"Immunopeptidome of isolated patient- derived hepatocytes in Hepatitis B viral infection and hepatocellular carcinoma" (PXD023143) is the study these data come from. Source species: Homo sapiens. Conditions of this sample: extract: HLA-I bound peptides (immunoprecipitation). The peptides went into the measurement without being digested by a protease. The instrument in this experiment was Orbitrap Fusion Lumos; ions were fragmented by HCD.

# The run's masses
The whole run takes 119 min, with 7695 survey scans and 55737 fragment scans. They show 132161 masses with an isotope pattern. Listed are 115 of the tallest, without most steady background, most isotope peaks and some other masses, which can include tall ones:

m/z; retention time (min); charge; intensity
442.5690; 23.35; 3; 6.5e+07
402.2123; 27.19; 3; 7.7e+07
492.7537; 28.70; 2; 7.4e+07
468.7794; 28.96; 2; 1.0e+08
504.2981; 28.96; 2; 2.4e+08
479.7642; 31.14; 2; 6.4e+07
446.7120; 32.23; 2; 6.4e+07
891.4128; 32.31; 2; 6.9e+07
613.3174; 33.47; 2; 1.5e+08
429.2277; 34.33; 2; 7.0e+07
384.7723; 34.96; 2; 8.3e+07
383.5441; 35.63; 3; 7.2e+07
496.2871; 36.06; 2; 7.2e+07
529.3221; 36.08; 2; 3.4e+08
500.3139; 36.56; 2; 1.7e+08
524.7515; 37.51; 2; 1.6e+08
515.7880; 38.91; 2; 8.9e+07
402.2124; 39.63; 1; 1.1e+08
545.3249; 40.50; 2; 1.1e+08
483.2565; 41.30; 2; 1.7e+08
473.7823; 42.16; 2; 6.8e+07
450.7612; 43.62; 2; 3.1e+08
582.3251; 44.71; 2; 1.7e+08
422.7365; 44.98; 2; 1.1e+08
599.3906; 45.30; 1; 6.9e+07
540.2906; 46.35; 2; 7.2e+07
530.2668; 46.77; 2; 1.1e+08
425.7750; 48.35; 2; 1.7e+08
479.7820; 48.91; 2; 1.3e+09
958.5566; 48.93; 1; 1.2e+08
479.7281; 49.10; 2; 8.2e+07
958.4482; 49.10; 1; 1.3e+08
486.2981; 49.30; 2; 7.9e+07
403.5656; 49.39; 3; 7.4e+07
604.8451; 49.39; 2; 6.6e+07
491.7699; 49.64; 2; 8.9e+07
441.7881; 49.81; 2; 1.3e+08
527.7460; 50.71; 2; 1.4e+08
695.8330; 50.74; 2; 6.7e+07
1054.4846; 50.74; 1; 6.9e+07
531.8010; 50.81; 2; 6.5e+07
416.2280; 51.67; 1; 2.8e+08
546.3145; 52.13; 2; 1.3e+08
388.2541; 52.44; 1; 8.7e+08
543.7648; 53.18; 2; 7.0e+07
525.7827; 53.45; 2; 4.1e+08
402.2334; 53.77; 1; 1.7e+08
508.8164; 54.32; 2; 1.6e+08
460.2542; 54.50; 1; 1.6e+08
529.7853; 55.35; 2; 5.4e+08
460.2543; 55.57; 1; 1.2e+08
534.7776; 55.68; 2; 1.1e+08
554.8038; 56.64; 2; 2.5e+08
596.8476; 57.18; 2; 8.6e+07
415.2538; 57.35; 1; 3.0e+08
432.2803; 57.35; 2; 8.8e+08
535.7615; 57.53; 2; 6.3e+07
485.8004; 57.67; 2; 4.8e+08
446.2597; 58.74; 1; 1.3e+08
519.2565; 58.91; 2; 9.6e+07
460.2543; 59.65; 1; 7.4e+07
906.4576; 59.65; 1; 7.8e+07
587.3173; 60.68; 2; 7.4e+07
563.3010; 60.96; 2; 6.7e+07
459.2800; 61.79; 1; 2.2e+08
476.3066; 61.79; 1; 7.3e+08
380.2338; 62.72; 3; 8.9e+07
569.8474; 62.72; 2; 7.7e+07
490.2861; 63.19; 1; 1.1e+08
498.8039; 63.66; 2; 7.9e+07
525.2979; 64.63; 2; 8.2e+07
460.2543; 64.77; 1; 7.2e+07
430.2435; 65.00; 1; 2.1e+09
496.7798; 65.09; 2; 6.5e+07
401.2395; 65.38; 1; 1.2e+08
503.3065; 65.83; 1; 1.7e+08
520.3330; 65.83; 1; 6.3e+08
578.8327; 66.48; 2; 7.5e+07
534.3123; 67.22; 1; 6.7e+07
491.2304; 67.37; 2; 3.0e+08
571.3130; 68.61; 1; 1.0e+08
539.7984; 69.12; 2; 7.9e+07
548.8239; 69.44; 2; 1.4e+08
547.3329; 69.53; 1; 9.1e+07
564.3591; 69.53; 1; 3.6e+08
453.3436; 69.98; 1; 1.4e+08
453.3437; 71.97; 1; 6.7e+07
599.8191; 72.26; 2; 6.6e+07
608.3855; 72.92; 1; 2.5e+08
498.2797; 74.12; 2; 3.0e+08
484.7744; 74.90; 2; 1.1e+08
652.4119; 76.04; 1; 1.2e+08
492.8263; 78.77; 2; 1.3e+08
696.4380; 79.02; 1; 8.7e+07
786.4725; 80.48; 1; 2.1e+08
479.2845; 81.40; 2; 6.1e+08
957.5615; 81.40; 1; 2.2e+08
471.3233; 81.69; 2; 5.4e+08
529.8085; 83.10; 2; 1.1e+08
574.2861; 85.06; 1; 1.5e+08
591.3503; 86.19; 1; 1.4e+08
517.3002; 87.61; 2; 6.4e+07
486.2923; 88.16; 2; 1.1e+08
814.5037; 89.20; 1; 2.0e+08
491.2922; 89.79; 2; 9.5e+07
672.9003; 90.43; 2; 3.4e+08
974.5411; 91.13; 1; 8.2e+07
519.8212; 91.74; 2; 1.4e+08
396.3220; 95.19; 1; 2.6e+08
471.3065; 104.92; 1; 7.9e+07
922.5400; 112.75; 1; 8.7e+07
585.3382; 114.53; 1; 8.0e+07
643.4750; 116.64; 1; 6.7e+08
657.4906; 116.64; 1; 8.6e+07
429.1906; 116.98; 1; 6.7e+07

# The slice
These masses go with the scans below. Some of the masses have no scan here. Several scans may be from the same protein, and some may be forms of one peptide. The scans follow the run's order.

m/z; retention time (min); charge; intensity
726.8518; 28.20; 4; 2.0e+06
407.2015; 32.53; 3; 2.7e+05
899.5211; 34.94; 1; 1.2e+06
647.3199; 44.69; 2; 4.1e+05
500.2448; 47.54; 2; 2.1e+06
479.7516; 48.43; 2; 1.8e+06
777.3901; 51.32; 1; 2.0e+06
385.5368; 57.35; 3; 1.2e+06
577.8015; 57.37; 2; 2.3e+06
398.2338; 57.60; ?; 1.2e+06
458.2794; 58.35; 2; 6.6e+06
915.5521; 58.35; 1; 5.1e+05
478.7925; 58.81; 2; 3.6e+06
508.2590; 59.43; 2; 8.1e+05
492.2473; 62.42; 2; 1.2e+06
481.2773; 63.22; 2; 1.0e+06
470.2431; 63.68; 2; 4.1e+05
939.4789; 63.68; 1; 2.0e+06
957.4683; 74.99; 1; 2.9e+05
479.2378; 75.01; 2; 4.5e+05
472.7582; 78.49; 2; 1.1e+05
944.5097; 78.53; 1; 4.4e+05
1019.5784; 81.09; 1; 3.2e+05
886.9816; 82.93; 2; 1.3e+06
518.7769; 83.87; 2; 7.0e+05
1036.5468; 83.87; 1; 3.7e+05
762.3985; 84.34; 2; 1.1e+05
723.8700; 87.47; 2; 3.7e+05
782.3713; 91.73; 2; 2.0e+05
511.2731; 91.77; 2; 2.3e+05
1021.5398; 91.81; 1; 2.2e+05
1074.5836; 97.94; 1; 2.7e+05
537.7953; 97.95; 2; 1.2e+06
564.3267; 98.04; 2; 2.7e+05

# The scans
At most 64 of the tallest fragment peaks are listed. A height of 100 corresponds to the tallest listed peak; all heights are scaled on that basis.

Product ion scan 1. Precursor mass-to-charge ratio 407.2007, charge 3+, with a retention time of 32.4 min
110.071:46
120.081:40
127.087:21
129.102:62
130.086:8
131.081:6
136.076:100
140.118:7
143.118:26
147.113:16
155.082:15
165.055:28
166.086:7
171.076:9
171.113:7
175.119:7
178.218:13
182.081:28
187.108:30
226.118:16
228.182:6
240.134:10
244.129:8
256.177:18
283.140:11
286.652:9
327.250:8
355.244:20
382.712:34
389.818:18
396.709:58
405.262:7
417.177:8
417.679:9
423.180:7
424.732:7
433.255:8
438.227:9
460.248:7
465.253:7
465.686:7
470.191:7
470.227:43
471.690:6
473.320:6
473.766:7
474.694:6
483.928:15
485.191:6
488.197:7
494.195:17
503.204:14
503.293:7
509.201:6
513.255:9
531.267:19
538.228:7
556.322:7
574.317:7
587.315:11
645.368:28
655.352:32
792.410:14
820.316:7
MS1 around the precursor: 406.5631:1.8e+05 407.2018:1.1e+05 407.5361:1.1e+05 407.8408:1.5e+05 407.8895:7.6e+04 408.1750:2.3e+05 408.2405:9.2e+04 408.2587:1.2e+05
Proposed peptides:
#1 RVVEGNHM[+15.9949]VY (prob. 99%)
Peaks accounted for: imm Y 136.08; b7^2+ 396.71; imm H 110.07; b8^2+ 470.23; b2-NH3^2+ 120.08; b6 655.35; y1 182.08; b3 355.24; b2 256.18; b7 792.41; a3 327.25; a2 228.18

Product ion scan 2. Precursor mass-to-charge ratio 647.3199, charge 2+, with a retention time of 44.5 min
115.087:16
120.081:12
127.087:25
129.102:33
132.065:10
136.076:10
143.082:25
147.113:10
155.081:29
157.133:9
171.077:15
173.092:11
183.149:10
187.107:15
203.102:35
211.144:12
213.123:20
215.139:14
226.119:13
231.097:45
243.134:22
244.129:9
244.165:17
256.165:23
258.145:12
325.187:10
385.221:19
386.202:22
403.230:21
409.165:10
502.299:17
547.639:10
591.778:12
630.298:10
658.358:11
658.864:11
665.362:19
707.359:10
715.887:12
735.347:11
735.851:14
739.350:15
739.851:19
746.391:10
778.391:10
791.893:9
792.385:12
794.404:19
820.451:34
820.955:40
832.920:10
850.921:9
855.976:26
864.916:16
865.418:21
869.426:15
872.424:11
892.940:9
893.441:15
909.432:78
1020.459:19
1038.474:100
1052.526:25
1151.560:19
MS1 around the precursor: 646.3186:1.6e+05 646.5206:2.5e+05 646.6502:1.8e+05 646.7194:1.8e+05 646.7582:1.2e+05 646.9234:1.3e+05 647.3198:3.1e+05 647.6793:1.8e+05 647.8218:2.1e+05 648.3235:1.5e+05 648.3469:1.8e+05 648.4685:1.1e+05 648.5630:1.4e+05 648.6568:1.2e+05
Proposed peptides:
#1 AAIEDEYVQQK (prob. 99%)
Peaks accounted for: y8 1038.47; y7 909.43; y1-H2O 129.10; b2 143.08; b3 256.17; y3-NH3 386.20; y3 403.23; y3-H2O 385.22; y8-H2O 1020.46; y9 1151.56; y6 794.40; y5 665.36; y4 502.30; a2 115.09; y2-NH3 258.15; imm Y 136.08; y1 147.11

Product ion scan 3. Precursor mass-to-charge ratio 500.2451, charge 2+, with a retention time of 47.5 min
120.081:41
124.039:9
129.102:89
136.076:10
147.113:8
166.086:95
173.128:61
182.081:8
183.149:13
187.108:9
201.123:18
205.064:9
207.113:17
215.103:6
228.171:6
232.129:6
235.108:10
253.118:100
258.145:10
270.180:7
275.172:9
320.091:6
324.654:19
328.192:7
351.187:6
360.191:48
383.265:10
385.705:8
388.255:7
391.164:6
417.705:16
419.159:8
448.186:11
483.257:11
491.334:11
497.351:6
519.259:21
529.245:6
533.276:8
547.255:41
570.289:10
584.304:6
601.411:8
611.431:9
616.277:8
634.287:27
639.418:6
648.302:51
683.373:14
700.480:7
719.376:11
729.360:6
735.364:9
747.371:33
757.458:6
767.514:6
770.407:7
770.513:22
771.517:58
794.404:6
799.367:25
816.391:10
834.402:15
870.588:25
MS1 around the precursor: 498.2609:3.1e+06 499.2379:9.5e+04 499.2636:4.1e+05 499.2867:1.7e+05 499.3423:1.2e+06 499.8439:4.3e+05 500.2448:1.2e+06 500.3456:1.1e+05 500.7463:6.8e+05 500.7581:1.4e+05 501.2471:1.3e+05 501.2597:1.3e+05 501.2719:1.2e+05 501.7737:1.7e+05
Proposed peptides:
#1 TVKGM[+15.9949]DVSF (prob. 99%)
Peaks accounted for: y2 253.12; y1 166.09; a2 173.13; b6 648.30; imm F 120.08; b7 747.37; y7 799.37; b6^2+ 324.65; b2 201.12; b8^2+ 417.71; b8 834.40; b7-CH4SO 683.37; a7 719.38; internal-KGM[+15.9949]D 448.19; b8-H2O 816.39; y2-H2O 235.11; internal-VS 187.11; y7-CH4SO 735.36; internal-GM[+15.9949] 205.06; internal-GM[+15.9949]DV 419.16; b5 533.28; b8-CH4SO 770.41; internal-DV 215.10; internal-GM[+15.9949]D 320.09; b7-H2O 729.36; internal-VK 228.17; b6-CH4SO 584.30

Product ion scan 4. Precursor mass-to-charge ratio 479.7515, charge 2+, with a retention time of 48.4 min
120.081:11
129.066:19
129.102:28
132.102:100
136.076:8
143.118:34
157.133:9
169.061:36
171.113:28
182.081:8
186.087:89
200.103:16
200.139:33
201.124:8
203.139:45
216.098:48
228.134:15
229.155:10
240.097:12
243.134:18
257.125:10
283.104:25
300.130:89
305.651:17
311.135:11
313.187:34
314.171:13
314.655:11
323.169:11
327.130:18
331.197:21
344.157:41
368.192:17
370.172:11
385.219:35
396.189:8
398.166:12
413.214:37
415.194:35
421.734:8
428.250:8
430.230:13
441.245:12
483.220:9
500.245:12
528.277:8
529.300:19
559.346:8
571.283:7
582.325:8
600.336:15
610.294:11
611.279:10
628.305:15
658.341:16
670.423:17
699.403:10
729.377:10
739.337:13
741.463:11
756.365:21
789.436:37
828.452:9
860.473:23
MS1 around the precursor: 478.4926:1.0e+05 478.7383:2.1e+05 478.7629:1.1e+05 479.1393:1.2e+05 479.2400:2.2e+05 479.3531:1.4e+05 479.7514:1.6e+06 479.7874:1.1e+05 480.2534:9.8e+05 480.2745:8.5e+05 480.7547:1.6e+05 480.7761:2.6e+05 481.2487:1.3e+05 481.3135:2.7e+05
Proposed peptides:
#1 GQNISQQAL (prob. 99%)
Peaks accounted for: y1 132.10; b2 186.09; b3 300.13; internal-SQ 216.10; y2 203.14; internal-SQQ 344.16; b4 413.21; b2-NH3 169.06; a4 385.22; internal-SQQA 415.19; y3-H2O 313.19; internal-NI-CO 200.14; b3-NH3 283.10; y3 331.20; b7 756.37; internal-QA 200.10; internal-NI 228.13; b6 628.31; y3-NH3 314.17; b7-NH3 739.34; y4-H2O 441.25; b5 500.25; b6-H2O 610.29; b6-NH3 611.28; internal-QQ 257.13; b5-NH3 483.22; b4-NH3 396.19; internal-IS 201.12; y5-H2O 528.28
Apparently also in the isolation window: VATEKAVEL, charge 2, m/z 480.27; its peaks: b2 171.11; b5 529.30; y5 559.35; b6 600.34; b7 699.40; y7 789.44; b8 828.45; y8 860.47

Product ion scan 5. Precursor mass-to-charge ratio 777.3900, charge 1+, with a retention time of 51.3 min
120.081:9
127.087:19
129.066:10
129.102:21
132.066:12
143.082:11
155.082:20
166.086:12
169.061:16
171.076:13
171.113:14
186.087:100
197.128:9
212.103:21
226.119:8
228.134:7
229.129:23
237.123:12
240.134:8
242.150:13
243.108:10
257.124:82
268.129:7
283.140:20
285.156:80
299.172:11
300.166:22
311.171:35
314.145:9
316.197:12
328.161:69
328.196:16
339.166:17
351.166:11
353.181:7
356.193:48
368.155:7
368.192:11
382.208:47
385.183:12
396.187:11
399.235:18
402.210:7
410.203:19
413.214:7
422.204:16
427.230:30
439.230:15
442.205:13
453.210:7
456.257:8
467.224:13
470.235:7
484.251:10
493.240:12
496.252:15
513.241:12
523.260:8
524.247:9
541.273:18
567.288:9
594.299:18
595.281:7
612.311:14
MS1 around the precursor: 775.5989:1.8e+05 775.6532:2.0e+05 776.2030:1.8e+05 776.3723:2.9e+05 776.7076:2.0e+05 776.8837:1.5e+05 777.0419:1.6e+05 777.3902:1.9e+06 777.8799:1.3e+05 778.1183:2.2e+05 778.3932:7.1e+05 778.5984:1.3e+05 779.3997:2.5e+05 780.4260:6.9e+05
Proposed peptides:
#1 GQVAAGGAF (prob. 99%)
Peaks accounted for: b2 186.09; internal-AAGG 257.12; b3 285.16; b4 356.19; b5 427.23; b5-NH3 410.20; a5 399.24; b8-H2O 594.30; b7 541.27; b4-NH3 339.17; y5 422.20; a4 328.20; b8 612.31; internal-VAA 242.15; b6-NH3 467.22; y6 493.24; y1 166.09; y2 237.12; y4 351.17; internal-QVA 299.17; b6 484.25; b7-NH3 524.25; imm F 120.08; a6 456.26; b7-H2O 523.26; b8-NH3 595.28

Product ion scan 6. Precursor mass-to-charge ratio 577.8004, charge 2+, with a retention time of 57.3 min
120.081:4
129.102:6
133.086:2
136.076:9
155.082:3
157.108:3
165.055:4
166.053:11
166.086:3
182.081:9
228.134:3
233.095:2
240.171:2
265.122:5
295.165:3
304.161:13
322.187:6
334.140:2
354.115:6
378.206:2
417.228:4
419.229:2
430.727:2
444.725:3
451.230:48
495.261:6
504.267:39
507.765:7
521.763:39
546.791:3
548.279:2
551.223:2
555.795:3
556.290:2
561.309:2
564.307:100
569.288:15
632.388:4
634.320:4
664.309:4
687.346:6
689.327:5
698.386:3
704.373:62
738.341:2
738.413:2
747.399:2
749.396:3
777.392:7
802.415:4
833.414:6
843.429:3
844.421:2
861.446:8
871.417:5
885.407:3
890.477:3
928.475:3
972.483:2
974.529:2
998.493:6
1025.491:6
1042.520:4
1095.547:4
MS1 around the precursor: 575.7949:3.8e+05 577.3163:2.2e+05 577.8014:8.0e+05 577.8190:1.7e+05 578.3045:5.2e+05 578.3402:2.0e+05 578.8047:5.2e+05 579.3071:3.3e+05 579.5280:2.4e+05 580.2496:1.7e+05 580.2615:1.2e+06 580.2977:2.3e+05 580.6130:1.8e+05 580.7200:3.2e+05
Proposed peptides:
#1 RLFATDERF (prob. 99%)
Peaks accounted for: b6 704.37; y3 451.23; p-NH3^2+ 569.29; b6-NH3 687.35; b7 833.41; b8^2+ 495.26; y2 322.19; y8 998.49; imm F 120.08; y7 885.41; y1 166.09; b8-NH3 972.48; y6 738.34

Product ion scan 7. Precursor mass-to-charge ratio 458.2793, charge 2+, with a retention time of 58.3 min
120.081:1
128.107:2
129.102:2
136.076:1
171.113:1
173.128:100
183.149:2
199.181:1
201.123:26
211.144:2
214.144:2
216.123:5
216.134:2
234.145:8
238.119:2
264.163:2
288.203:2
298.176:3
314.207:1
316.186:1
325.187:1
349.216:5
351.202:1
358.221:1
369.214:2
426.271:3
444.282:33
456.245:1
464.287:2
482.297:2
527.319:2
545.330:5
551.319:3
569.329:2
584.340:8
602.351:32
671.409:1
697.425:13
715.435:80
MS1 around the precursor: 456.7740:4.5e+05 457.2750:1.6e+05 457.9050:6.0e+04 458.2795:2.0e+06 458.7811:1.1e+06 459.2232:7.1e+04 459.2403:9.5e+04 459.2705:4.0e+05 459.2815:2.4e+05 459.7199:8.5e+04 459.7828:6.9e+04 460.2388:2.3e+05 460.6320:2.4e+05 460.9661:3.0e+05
Proposed peptides:
#1 SILGTPLSK (prob. 99%)
Peaks accounted for: a2 173.13; y7 715.44; y4 444.28; y6 602.35; b2 201.12; y7-H2O 697.43; y6-H2O 584.34; y2 234.15; y5 545.33; y7-H2O^2+ 349.22; y4-H2O 426.27; internal-PLS 298.18; b6-H2O 551.32; y5-H2O 527.32; internal-PL 211.14; y1-H2O 129.10; internal-PL-CO 183.15; y2-H2O 216.13; y5-H2O^2+ 264.16; b6 569.33; internal-LGTP 369.21; internal-LG 171.11; b3 314.21; y7^2+ 358.22

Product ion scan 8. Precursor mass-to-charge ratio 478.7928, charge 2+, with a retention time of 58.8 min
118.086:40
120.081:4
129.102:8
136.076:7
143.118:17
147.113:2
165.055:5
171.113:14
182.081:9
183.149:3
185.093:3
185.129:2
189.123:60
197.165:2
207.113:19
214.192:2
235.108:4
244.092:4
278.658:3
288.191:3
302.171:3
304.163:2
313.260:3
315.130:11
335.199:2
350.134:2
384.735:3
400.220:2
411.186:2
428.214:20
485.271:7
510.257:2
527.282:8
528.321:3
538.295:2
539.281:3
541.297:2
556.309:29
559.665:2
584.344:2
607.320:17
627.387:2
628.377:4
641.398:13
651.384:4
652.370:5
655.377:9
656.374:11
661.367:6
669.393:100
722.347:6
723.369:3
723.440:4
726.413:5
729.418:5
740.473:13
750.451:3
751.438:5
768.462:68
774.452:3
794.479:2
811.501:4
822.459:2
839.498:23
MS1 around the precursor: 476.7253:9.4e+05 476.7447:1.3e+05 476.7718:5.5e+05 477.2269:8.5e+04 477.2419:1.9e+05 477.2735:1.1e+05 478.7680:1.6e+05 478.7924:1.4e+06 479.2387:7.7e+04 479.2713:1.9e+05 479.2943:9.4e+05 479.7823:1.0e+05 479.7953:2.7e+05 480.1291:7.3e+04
Proposed peptides:
#1 KINEAIVAV (prob. 99%)
Peaks accounted for: b6 669.39; b7 768.46; y2 189.12; y1 118.09; b5 556.31; b8 839.50; internal-INEA 428.21; y2-H2O 171.11; a6 641.40; internal-NEA 315.13; b4 485.27; b6-NH3 652.37; b7-NH3 751.44; a8 811.50; b6-H2O 651.38; internal-NE 244.09; b7-H2O 750.45; b5-NH3 539.28; b7^2+ 384.74; y3 288.19; b5^2+ 278.66; internal-AI 185.13; b5-H2O 538.30; b6^2+ 335.20; a2 214.19

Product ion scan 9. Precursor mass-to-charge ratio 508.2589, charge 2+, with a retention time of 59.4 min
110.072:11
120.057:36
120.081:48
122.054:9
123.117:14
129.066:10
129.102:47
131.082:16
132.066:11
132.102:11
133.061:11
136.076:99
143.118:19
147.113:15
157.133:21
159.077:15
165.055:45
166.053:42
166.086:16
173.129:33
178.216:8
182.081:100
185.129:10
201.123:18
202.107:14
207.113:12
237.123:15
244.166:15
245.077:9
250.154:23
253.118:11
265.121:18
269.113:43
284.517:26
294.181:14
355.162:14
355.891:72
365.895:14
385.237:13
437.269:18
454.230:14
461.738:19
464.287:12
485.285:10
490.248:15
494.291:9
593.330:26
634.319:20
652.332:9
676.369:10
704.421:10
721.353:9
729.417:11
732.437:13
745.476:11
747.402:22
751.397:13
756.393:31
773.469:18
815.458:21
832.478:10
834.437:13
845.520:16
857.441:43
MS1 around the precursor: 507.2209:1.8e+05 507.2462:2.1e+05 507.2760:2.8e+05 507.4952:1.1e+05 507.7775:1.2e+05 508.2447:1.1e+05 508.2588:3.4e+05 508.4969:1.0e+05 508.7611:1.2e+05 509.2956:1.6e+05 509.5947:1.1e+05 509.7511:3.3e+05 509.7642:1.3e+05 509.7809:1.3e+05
Proposed peptides:
#1 ASFKAELSY (prob. 80%)
#2 GTTYEGIFK (prob. 5%)
The evidence is split between these peptides.
Fragments explained for the first candidate: y1 182.08; imm Y 136.08; imm F 120.08; y7 857.44; y2 269.11; b7 747.40; b6 634.32; a2 131.08; b2 159.08; b8 834.44

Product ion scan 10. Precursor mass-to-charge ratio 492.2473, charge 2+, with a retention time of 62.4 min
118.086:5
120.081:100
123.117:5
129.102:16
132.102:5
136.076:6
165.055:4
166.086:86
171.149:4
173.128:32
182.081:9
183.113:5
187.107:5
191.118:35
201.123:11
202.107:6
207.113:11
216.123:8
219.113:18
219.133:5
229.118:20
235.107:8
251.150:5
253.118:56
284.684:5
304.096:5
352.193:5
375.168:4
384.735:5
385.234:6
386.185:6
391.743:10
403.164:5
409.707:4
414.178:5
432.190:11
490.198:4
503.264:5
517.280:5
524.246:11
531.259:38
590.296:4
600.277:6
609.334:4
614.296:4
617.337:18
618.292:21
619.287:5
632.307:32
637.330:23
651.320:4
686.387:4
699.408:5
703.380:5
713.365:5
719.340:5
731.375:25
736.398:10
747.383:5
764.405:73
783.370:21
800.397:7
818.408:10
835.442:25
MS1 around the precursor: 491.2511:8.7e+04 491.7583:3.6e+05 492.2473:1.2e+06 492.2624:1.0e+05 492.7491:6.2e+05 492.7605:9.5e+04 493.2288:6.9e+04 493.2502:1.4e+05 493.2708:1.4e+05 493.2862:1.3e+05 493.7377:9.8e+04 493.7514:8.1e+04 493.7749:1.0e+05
Compared with scan 3, this peptide measures about 16.00 Da lighter. Shared peaks include that scan's b2, y1 and y2. Moved by the same mass, divided by the ion's charge: that scan's b5 to 517.28, b6 to 632.31, b7 to 731.38, b8 to 818.41, b8^2+ to 409.71.
Proposed peptides:
#1 TVKGMDVSF (prob. 99%)
Peaks accounted for: imm F 120.08; y1 166.09; y2 253.12; a2 173.13; b6 632.31; b7 731.38; y7 783.37; internal-KGMD 432.19; b2 201.12; b8 818.41; y2-H2O 235.11; b8-H2O 800.40; internal-VS 187.11; a7 703.38; b5 517.28; b2-H2O 183.11; internal-GMD 304.10; internal-GMDV 403.16; b7-H2O 713.37; b6-H2O 614.30; b8^2+ 409.71

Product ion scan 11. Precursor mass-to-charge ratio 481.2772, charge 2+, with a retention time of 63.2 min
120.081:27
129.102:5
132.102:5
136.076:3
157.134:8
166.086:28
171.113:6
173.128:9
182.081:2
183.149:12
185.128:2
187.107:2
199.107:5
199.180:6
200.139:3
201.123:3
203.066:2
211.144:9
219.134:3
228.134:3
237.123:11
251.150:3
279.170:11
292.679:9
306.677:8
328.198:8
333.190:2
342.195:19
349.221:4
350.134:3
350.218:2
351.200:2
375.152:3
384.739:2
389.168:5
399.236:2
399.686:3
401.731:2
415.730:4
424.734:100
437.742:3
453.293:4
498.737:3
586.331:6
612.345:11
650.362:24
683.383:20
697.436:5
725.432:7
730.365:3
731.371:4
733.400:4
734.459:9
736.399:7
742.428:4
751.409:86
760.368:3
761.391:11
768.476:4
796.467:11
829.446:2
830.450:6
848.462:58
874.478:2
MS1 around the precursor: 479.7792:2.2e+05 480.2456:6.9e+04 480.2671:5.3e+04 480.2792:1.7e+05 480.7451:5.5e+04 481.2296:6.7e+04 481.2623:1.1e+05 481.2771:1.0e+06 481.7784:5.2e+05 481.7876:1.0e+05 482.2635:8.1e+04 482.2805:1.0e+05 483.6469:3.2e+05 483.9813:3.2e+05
Proposed peptides:
#1 LPTGRSIAF (prob. 99%)
Peaks accounted for: y8^2+ 424.73; y7 751.41; y8 848.46; y1 166.09; imm F 120.08; y6 650.36; a2 183.15; b8 796.47; b6 612.35; y2 237.12; internal-SI-CO 173.13; b2 211.14; internal-IA-CO 157.13; b6^2+ 306.68; b7 725.43; internal-PT-CO 171.11; y8-H2O 830.45; a7 697.44; internal-PT 199.11; a8 768.48; y8-H2O^2+ 415.73; y7-H2O 733.40; internal-SI 201.12; b4-H2O 351.20; internal-IA 185.13

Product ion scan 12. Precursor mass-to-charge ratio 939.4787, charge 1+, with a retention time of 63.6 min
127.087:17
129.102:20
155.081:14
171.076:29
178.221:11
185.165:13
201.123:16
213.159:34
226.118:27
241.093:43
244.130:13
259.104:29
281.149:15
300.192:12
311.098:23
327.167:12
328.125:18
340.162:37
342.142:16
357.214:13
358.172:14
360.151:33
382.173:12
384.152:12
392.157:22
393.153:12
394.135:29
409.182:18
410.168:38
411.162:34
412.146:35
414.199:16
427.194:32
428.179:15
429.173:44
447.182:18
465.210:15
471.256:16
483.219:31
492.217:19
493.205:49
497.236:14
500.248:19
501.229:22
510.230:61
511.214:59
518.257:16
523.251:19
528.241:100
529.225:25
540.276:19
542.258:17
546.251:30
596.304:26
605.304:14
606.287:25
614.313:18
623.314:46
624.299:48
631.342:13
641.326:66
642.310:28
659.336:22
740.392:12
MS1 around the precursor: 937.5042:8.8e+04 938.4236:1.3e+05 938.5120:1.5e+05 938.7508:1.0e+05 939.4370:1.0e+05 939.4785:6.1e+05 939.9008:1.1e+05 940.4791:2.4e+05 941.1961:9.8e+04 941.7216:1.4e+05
Proposed peptides:
#1 TSNGSVLVY (prob. 99%)
Peaks accounted for: b6-H2O 528.24; b7-H2O 641.33; b5-H2O 429.17; internal-SNG-H2O 241.09; b4 360.15; b6 546.25; internal-SNG 259.10; b7-NH3 642.31; internal-GSV-H2O 226.12; b6-NH3 529.23; b7 659.34; b5 447.18; a6 518.26; b4-H2O 342.14; y2 281.15; internal-NGSV 358.17; internal-GSV 244.13; internal-GSVL 357.21; a7 631.34; internal-SVL 300.19; b8-H2O 740.39

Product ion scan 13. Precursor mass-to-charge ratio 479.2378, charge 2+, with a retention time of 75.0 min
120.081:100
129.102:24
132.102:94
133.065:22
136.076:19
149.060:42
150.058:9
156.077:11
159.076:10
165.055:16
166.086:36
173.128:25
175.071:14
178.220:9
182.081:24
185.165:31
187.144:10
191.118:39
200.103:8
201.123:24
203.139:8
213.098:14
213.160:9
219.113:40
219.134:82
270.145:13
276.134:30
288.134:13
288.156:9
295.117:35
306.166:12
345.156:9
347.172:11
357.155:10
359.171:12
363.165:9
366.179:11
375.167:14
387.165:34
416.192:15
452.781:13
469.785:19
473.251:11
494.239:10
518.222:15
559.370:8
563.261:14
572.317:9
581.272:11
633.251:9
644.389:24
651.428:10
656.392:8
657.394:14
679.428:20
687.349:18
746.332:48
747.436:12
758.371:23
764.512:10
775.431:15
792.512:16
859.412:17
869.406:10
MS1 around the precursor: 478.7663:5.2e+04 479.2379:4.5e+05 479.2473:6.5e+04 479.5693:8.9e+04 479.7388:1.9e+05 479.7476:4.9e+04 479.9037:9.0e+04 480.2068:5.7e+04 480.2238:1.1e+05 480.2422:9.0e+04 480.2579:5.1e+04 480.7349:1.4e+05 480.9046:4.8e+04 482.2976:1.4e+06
Proposed peptides:
#1 FAFQSASSL (prob. 99%)
Peaks accounted for: imm F 120.08; y1 132.10; y2 219.13; b2 219.11; a2 191.12; y2-H2O 201.12; b5-H2O 563.26; y3 306.17; b3 366.18; b5 581.27; internal-AFQ 347.17; b4 494.24; y3-H2O 288.16; internal-FQS-H2O 345.16; internal-FQS 363.17

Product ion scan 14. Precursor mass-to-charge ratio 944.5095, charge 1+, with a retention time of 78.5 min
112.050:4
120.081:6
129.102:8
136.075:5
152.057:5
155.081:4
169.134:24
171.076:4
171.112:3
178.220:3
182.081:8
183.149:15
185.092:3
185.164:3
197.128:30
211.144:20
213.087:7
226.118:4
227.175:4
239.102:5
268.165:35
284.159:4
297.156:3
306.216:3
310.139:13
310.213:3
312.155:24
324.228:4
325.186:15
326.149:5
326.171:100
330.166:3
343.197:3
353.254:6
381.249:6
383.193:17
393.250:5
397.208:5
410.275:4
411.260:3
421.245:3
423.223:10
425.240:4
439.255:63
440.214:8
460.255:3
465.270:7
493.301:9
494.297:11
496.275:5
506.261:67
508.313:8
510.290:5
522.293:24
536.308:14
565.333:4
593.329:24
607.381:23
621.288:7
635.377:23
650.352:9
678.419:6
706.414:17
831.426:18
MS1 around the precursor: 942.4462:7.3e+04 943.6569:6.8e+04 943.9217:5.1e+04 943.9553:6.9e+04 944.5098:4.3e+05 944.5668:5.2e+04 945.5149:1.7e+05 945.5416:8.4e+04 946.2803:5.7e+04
Proposed peptides:
#1 IPLDPVAGY (prob. 99%)
Peaks accounted for: internal-PLD 326.17; y5 506.26; b4 439.26; internal-PVA 268.17; internal-DPV 312.16; internal-PLDPV 522.29; internal-PLDPVA 593.33; b6 635.38; a6 607.38; b2 211.14; y8 831.43; internal-DPVA 383.19; b7 706.41; internal-PVAG 325.19; a2 183.15; b5 536.31; y3 310.14; internal-PLDP 423.22; y1 182.08; a5 508.31; y6 621.29; a7 678.42; imm Y 136.08; y2 239.10; b3 324.23; internal-LDPV 425.24; b4-H2O 421.25; a4 411.26

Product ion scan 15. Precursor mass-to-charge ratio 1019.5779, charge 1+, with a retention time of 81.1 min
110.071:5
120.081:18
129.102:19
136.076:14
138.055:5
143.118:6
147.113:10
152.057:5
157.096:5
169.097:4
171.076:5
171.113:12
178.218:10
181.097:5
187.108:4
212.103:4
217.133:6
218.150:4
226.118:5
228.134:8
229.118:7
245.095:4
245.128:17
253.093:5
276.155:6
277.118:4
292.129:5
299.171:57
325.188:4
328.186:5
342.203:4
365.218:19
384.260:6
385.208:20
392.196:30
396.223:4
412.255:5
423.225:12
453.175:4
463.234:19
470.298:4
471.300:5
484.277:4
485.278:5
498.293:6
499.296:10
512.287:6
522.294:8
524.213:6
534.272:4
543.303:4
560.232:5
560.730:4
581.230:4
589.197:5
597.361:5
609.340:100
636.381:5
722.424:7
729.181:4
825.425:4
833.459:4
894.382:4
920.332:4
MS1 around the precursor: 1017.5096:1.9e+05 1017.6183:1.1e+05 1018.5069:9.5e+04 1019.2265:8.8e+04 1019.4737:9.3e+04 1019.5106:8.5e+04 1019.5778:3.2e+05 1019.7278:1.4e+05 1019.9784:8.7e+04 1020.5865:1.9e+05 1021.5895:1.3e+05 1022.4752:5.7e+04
Proposed peptides:
#1 GVIDLVFEK (prob. 99%)
Peaks accounted for: b4 385.21; a2 129.10; imm F 120.08; y3 423.23; y1 147.11; y4 522.29; b5 498.29; y2 276.16; b6 597.36; b2 157.10; a5 470.30

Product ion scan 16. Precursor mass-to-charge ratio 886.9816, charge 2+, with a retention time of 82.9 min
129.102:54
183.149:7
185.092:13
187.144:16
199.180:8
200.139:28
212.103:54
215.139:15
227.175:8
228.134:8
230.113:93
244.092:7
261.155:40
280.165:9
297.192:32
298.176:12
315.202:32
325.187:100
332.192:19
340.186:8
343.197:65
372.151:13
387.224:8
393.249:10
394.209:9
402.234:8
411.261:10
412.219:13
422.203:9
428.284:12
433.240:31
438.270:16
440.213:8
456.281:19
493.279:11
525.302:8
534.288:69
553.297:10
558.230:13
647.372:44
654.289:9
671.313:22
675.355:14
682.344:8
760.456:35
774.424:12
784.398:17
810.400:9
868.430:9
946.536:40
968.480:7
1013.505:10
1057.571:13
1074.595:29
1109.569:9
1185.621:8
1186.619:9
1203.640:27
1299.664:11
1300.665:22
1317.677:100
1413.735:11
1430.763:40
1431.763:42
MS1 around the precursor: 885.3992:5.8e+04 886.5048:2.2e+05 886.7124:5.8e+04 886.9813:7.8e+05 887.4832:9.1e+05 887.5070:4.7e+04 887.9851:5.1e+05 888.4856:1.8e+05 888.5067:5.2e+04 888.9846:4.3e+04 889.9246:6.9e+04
Proposed peptides:
#1 GATLINEQWLLTTAKN (prob. 99%)
Peaks accounted for: b4-H2O 325.19; y11 1317.68; b3 230.11; y5 534.29; b4 343.20; b3-H2O 212.10; y6 647.37; y12 iso1 1431.76; y2 261.16; y12 1430.76; y8 946.54; y7 760.46; a4 315.20; y4 433.24; y9 1074.60; internal-AK 200.14; y10 1203.64; b5 456.28; y3 332.19; internal-TL-CO 187.14; b5-H2O 438.27; internal-TL 215.14; y9-NH3 1057.57; internal-NEQ 372.15; internal-NEQW 558.23; a5 428.28; y12-NH3 1413.74; y11-H2O 1299.66; b6-NH3 553.30; b9 1013.51; y10-NH3 1186.62; b10-NH3 1109.57; b8-NH3 810.40; y10-H2O 1185.62; internal-LI 227.18; internal-LI-CO 199.18; internal-TTAK 402.23; internal-IN 228.13; internal-LTTA 387.22; b7-NH3 682.34; internal-NE 244.09

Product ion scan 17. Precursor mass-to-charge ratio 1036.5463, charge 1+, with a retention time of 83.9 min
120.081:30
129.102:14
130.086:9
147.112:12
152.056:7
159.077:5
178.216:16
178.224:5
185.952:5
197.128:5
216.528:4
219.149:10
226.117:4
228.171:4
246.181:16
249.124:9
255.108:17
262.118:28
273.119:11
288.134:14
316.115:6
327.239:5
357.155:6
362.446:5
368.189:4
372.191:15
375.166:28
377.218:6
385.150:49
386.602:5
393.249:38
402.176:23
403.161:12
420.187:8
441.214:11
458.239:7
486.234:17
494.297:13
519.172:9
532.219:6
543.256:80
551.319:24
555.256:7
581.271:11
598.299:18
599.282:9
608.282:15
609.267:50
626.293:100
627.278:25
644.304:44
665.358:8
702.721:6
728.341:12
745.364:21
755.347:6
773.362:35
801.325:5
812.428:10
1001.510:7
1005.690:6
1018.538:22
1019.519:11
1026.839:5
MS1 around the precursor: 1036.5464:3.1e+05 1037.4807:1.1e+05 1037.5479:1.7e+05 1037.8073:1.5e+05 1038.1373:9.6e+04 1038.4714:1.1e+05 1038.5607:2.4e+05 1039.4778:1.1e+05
Proposed peptides:
#1 [-17.0265]-QIFNGTFVK (prob. 99%)
Peaks accounted for: b6-H2O 626.29; b5 543.26; b6 644.30; y3 393.25; b7-H2O 773.36; imm F 120.08; internal-FN 262.12; b6-NH3 627.28; y5 551.32; p-H2O 1018.54; b4 486.23; internal-NGT-H2O 255.11; y2 246.18; b3 372.19; y1-H2O 129.10; y4 494.30; y1 147.11; p-NH3 1019.52; internal-NGT 273.12; y7 812.43; internal-TF 249.12; y6 665.36; internal-FNGT 420.19; a4 458.24; internal-GT 159.08; a2 197.13; y2-H2O 228.17

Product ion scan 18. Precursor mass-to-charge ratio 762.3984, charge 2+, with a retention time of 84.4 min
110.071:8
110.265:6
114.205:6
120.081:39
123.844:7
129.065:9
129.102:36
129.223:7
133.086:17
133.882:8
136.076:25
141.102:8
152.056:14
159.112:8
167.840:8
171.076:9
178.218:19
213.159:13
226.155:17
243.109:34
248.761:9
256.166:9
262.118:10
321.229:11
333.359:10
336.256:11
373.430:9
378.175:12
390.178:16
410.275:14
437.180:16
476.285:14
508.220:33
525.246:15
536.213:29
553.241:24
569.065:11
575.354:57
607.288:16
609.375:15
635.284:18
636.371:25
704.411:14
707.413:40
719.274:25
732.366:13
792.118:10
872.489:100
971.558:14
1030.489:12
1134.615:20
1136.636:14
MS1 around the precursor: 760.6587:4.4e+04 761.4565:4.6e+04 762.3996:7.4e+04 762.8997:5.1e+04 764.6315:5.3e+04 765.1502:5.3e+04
Proposed peptides:
#1 AGNFYVPAEPKLAF (prob. 99%)
Peaks accounted for: y8 872.49; y5 575.35; imm F 120.08; b3 243.11; b5-NH3 536.21; internal-PAEPKL 636.37; imm Y 136.08; b5 553.24; y10 1134.62; b6-NH3 635.28; internal-PK 226.16; b4 390.18; a5 525.25; y9 971.56; internal-PKLA 410.28; internal-NF 262.12; b2 129.07

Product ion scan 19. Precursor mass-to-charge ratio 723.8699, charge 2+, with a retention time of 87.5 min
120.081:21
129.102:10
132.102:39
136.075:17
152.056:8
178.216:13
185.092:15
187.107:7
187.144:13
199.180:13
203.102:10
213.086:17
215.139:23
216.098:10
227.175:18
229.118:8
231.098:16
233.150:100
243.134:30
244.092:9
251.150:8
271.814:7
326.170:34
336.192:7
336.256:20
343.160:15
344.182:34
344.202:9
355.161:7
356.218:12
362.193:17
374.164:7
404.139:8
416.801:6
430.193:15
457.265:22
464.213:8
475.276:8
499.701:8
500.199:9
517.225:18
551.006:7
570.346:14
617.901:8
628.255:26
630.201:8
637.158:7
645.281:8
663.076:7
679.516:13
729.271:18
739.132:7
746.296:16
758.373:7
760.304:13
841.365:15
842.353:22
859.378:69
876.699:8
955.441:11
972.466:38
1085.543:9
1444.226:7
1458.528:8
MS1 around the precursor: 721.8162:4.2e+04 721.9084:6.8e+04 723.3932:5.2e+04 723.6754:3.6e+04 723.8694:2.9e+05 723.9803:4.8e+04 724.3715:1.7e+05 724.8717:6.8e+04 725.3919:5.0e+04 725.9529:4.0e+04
Proposed peptides:
#1 VDQSSDNIIIETL (prob. 99%)
Peaks accounted for: y2 233.15; b8 859.38; y1 132.10; b9 972.47; y3-H2O 344.18; internal-IE 243.13; y2-H2O 215.14; y4-H2O 457.27; b8-NH3 842.35; b5 517.23; internal-II 227.18; b7-NH3 729.27; y3 362.19; internal-ET-H2O 213.09; internal-ET 231.10; b7 746.30; b3 343.16; b4 430.19; b8-H2O 841.37; y5-H2O 570.35; internal-II-CO 199.18; internal-IIE 356.22; b9-NH3 955.44; internal-ET-CO 203.10; internal-QS 216.10; b5-NH3 500.20; internal-DQ 244.09; b10 1085.54; y4 475.28; internal-SSDN 404.14; a2 187.11

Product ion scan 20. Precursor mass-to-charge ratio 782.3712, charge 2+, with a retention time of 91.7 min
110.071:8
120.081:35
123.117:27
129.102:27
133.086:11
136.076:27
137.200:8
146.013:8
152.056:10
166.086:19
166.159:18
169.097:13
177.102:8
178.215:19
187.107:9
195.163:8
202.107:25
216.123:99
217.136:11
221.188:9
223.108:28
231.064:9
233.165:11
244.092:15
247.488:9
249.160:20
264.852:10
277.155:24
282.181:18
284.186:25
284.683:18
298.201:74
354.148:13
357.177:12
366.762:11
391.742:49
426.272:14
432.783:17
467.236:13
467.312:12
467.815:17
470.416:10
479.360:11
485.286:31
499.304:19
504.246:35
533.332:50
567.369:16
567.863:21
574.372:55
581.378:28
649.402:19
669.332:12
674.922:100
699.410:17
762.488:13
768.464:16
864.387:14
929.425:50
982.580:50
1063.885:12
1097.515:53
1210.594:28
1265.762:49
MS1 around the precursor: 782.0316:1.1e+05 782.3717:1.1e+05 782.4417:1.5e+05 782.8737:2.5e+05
Proposed peptides:
#1 DDTKPDGSLPAIMGF (prob. 90%)
Peaks accounted for: b11 1097.52; b9 929.43; imm F 120.08; b12 1210.59; y2 223.11; y1 166.09; y4 467.24; y3 354.15; b2 231.06

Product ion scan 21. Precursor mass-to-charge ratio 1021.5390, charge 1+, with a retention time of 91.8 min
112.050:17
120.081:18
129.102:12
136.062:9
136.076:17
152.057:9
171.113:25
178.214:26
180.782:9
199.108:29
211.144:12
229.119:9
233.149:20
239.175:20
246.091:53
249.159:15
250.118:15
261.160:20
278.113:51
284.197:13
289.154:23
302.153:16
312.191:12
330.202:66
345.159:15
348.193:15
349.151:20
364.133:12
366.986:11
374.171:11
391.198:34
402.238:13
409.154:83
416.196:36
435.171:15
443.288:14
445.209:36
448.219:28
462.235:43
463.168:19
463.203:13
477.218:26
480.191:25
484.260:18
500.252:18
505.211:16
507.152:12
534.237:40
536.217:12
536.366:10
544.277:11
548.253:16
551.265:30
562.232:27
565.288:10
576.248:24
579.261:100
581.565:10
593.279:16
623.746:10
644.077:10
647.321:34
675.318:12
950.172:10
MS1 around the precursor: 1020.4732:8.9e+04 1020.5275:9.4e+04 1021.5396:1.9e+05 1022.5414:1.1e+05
Proposed peptides:
#1 AVMNYLPTL (prob. 99%)
Peaks accounted for: b5 579.26; internal-MNY 409.15; y3 330.20; b4 416.20; internal-NYL 391.20; a5 551.27; b5-NH3 562.23; b2 171.11; y2 233.15; imm Y 136.08; b3 302.15; internal-VMN 345.16; y4 443.29; b6-NH3 675.32; y3-H2O 312.19

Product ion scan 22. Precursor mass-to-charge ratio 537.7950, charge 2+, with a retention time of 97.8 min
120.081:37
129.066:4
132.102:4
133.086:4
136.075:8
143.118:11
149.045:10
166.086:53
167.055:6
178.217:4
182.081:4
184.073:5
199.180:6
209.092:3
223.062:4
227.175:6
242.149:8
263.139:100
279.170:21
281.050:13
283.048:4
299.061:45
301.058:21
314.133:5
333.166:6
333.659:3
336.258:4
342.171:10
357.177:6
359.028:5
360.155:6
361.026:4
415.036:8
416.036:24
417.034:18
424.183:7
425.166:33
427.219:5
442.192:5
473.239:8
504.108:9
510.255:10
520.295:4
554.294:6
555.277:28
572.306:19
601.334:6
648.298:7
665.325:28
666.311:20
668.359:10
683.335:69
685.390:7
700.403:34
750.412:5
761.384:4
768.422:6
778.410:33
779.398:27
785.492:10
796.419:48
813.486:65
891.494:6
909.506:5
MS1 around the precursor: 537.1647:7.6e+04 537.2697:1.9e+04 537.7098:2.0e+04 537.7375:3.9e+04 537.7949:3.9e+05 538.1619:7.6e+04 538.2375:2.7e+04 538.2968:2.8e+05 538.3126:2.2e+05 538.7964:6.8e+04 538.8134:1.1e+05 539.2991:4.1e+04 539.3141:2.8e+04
Proposed peptides:
#1 QPTDLQLLF (prob. 99%)
Peaks accounted for: b6 683.34; y1 166.09; b7 796.42; imm F 120.08; b7-H2O 778.41; b4-NH3 425.17; b5 555.28; b6-H2O 665.33; b7-NH3 779.40; y2 279.17; b6-NH3 666.31; internal-PTDLQL 668.36; internal-LQ 242.15; b4-H2O 424.18; b8-H2O 891.49; internal-LL 227.18; internal-LL-CO 199.18; internal-DLQ 357.18; a7 768.42; internal-PTD 314.13; b4 442.19; b8 909.51; internal-PTDL 427.22; b2-NH3 209.09

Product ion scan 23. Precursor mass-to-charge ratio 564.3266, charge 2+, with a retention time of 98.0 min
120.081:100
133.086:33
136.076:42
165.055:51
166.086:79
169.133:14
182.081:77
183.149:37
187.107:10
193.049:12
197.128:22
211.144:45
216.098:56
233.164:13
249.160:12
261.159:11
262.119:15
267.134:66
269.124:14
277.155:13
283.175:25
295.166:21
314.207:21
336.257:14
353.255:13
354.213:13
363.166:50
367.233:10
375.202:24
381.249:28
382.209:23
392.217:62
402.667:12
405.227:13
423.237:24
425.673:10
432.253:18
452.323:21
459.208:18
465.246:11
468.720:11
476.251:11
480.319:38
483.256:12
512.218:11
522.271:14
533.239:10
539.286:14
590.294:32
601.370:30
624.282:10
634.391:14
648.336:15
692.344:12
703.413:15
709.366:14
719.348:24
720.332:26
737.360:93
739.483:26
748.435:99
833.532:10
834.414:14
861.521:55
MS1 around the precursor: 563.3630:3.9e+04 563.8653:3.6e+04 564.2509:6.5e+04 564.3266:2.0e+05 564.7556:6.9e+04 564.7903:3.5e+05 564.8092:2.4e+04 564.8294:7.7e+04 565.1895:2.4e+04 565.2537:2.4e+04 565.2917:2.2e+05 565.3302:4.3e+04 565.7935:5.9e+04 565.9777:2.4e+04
Proposed peptides:
#1 VPLGLPGNITF (prob. 99%)
Peaks accounted for: imm F 120.08; b8 748.44; y1 166.09; y2 267.13; b9 861.52; b5 480.32; internal-PLGL 381.25; internal-LPGN 382.21; b2 197.13; a5 452.32; y6 648.34; internal-PGN 269.12; a2 169.13; b7 634.39; internal-PGNIT 483.26; y4-H2O 476.25; b4 367.23

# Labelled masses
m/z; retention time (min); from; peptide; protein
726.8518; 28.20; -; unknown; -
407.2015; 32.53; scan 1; RVVEGNHM[+15.9949]VY; CYTH2
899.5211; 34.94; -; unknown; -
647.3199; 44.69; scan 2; AAIEDEYVQQK; APOL3
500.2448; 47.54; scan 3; TVKGM[+15.9949]DVSF; OSGEP
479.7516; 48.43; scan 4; GQNISQQAL; SP3
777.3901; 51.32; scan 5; GQVAAGGAF; SP3
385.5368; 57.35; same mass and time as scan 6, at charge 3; RLFATDERF; OSGEP
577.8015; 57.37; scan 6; RLFATDERF; OSGEP
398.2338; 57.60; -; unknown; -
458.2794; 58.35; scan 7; SILGTPLSK; MTMR10
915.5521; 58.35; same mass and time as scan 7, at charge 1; SILGTPLSK; MTMR10
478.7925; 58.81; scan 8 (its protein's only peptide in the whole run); KINEAIVAV; RTRAF (rests on one peptide)
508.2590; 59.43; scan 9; ASFKAELSY (uncertain); CTTN, if the peptide is right
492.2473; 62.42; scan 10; TVKGMDVSF; OSGEP
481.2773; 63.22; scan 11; LPTGRSIAF; WDR11
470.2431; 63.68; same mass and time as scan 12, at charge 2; TSNGSVLVY; WDR11
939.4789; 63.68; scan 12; TSNGSVLVY; WDR11
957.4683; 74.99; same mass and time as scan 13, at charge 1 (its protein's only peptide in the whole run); FAFQSASSL; MARF1 (rests on one peptide)
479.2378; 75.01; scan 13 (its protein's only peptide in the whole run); FAFQSASSL; MARF1 (rests on one peptide)
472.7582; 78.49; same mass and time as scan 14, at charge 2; IPLDPVAGY; AHSG of Bos taurus, a contaminant
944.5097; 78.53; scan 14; IPLDPVAGY; AHSG of Bos taurus, a contaminant
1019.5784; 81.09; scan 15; GVIDLVFEK; EIF4G3
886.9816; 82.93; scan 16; GATLINEQWLLTTAKN; HP (or a close relative)
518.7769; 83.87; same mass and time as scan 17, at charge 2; [-17.0265]-QIFNGTFVK; RPL7
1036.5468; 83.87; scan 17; [-17.0265]-QIFNGTFVK; RPL7
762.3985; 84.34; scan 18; AGNFYVPAEPKLAF; RPL7
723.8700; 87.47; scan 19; VDQSSDNIIIETL; MAOA
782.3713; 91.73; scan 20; DDTKPDGSLPAIMGF; MAOA
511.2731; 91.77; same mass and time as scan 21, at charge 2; AVMNYLPTL; PLD3
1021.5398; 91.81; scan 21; AVMNYLPTL; PLD3
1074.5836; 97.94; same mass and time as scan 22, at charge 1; QPTDLQLLF; MTMR10
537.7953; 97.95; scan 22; QPTDLQLLF; MTMR10
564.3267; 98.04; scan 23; VPLGLPGNITF; SP3

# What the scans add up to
- Scans 3, 6 and 10: 2 peptides of tRNA N6-adenosine threonylcarbamoyltransferase (OSGEP, Q9NPF4). These scans cover residues 196-204 and 283-291 of its 335 residues.
- Scans 4, 5 and 23: 3 peptides of Transcription factor Sp3 (SP3, Q02447). These scans cover residues 256-266, 428-436 and 498-506 of its 781 residues.
- Scans 7 and 22: 2 peptides of Myotubularin-related protein 10 (MTMR10, Q9NXD2). These scans cover residues 168-176 and 751-759 of its 777 residues.
- Scans 11 and 12: 2 peptides of WD repeat-containing protein 11 (WDR11, Q9BZH6). These scans cover residues 492-500 and 552-560 of its 1224 residues.
- Scans 17 and 18: 2 peptides of Large ribosomal subunit protein uL30 (RPL7, P18124). These scans cover residues 78-91 and 116-124 of its 248 residues.
- Scans 19 and 20: 2 peptides of Amine oxidase [flavin-containing] A (MAOA, P21397). These scans cover residues 247-259 and 338-352 of its 527 residues.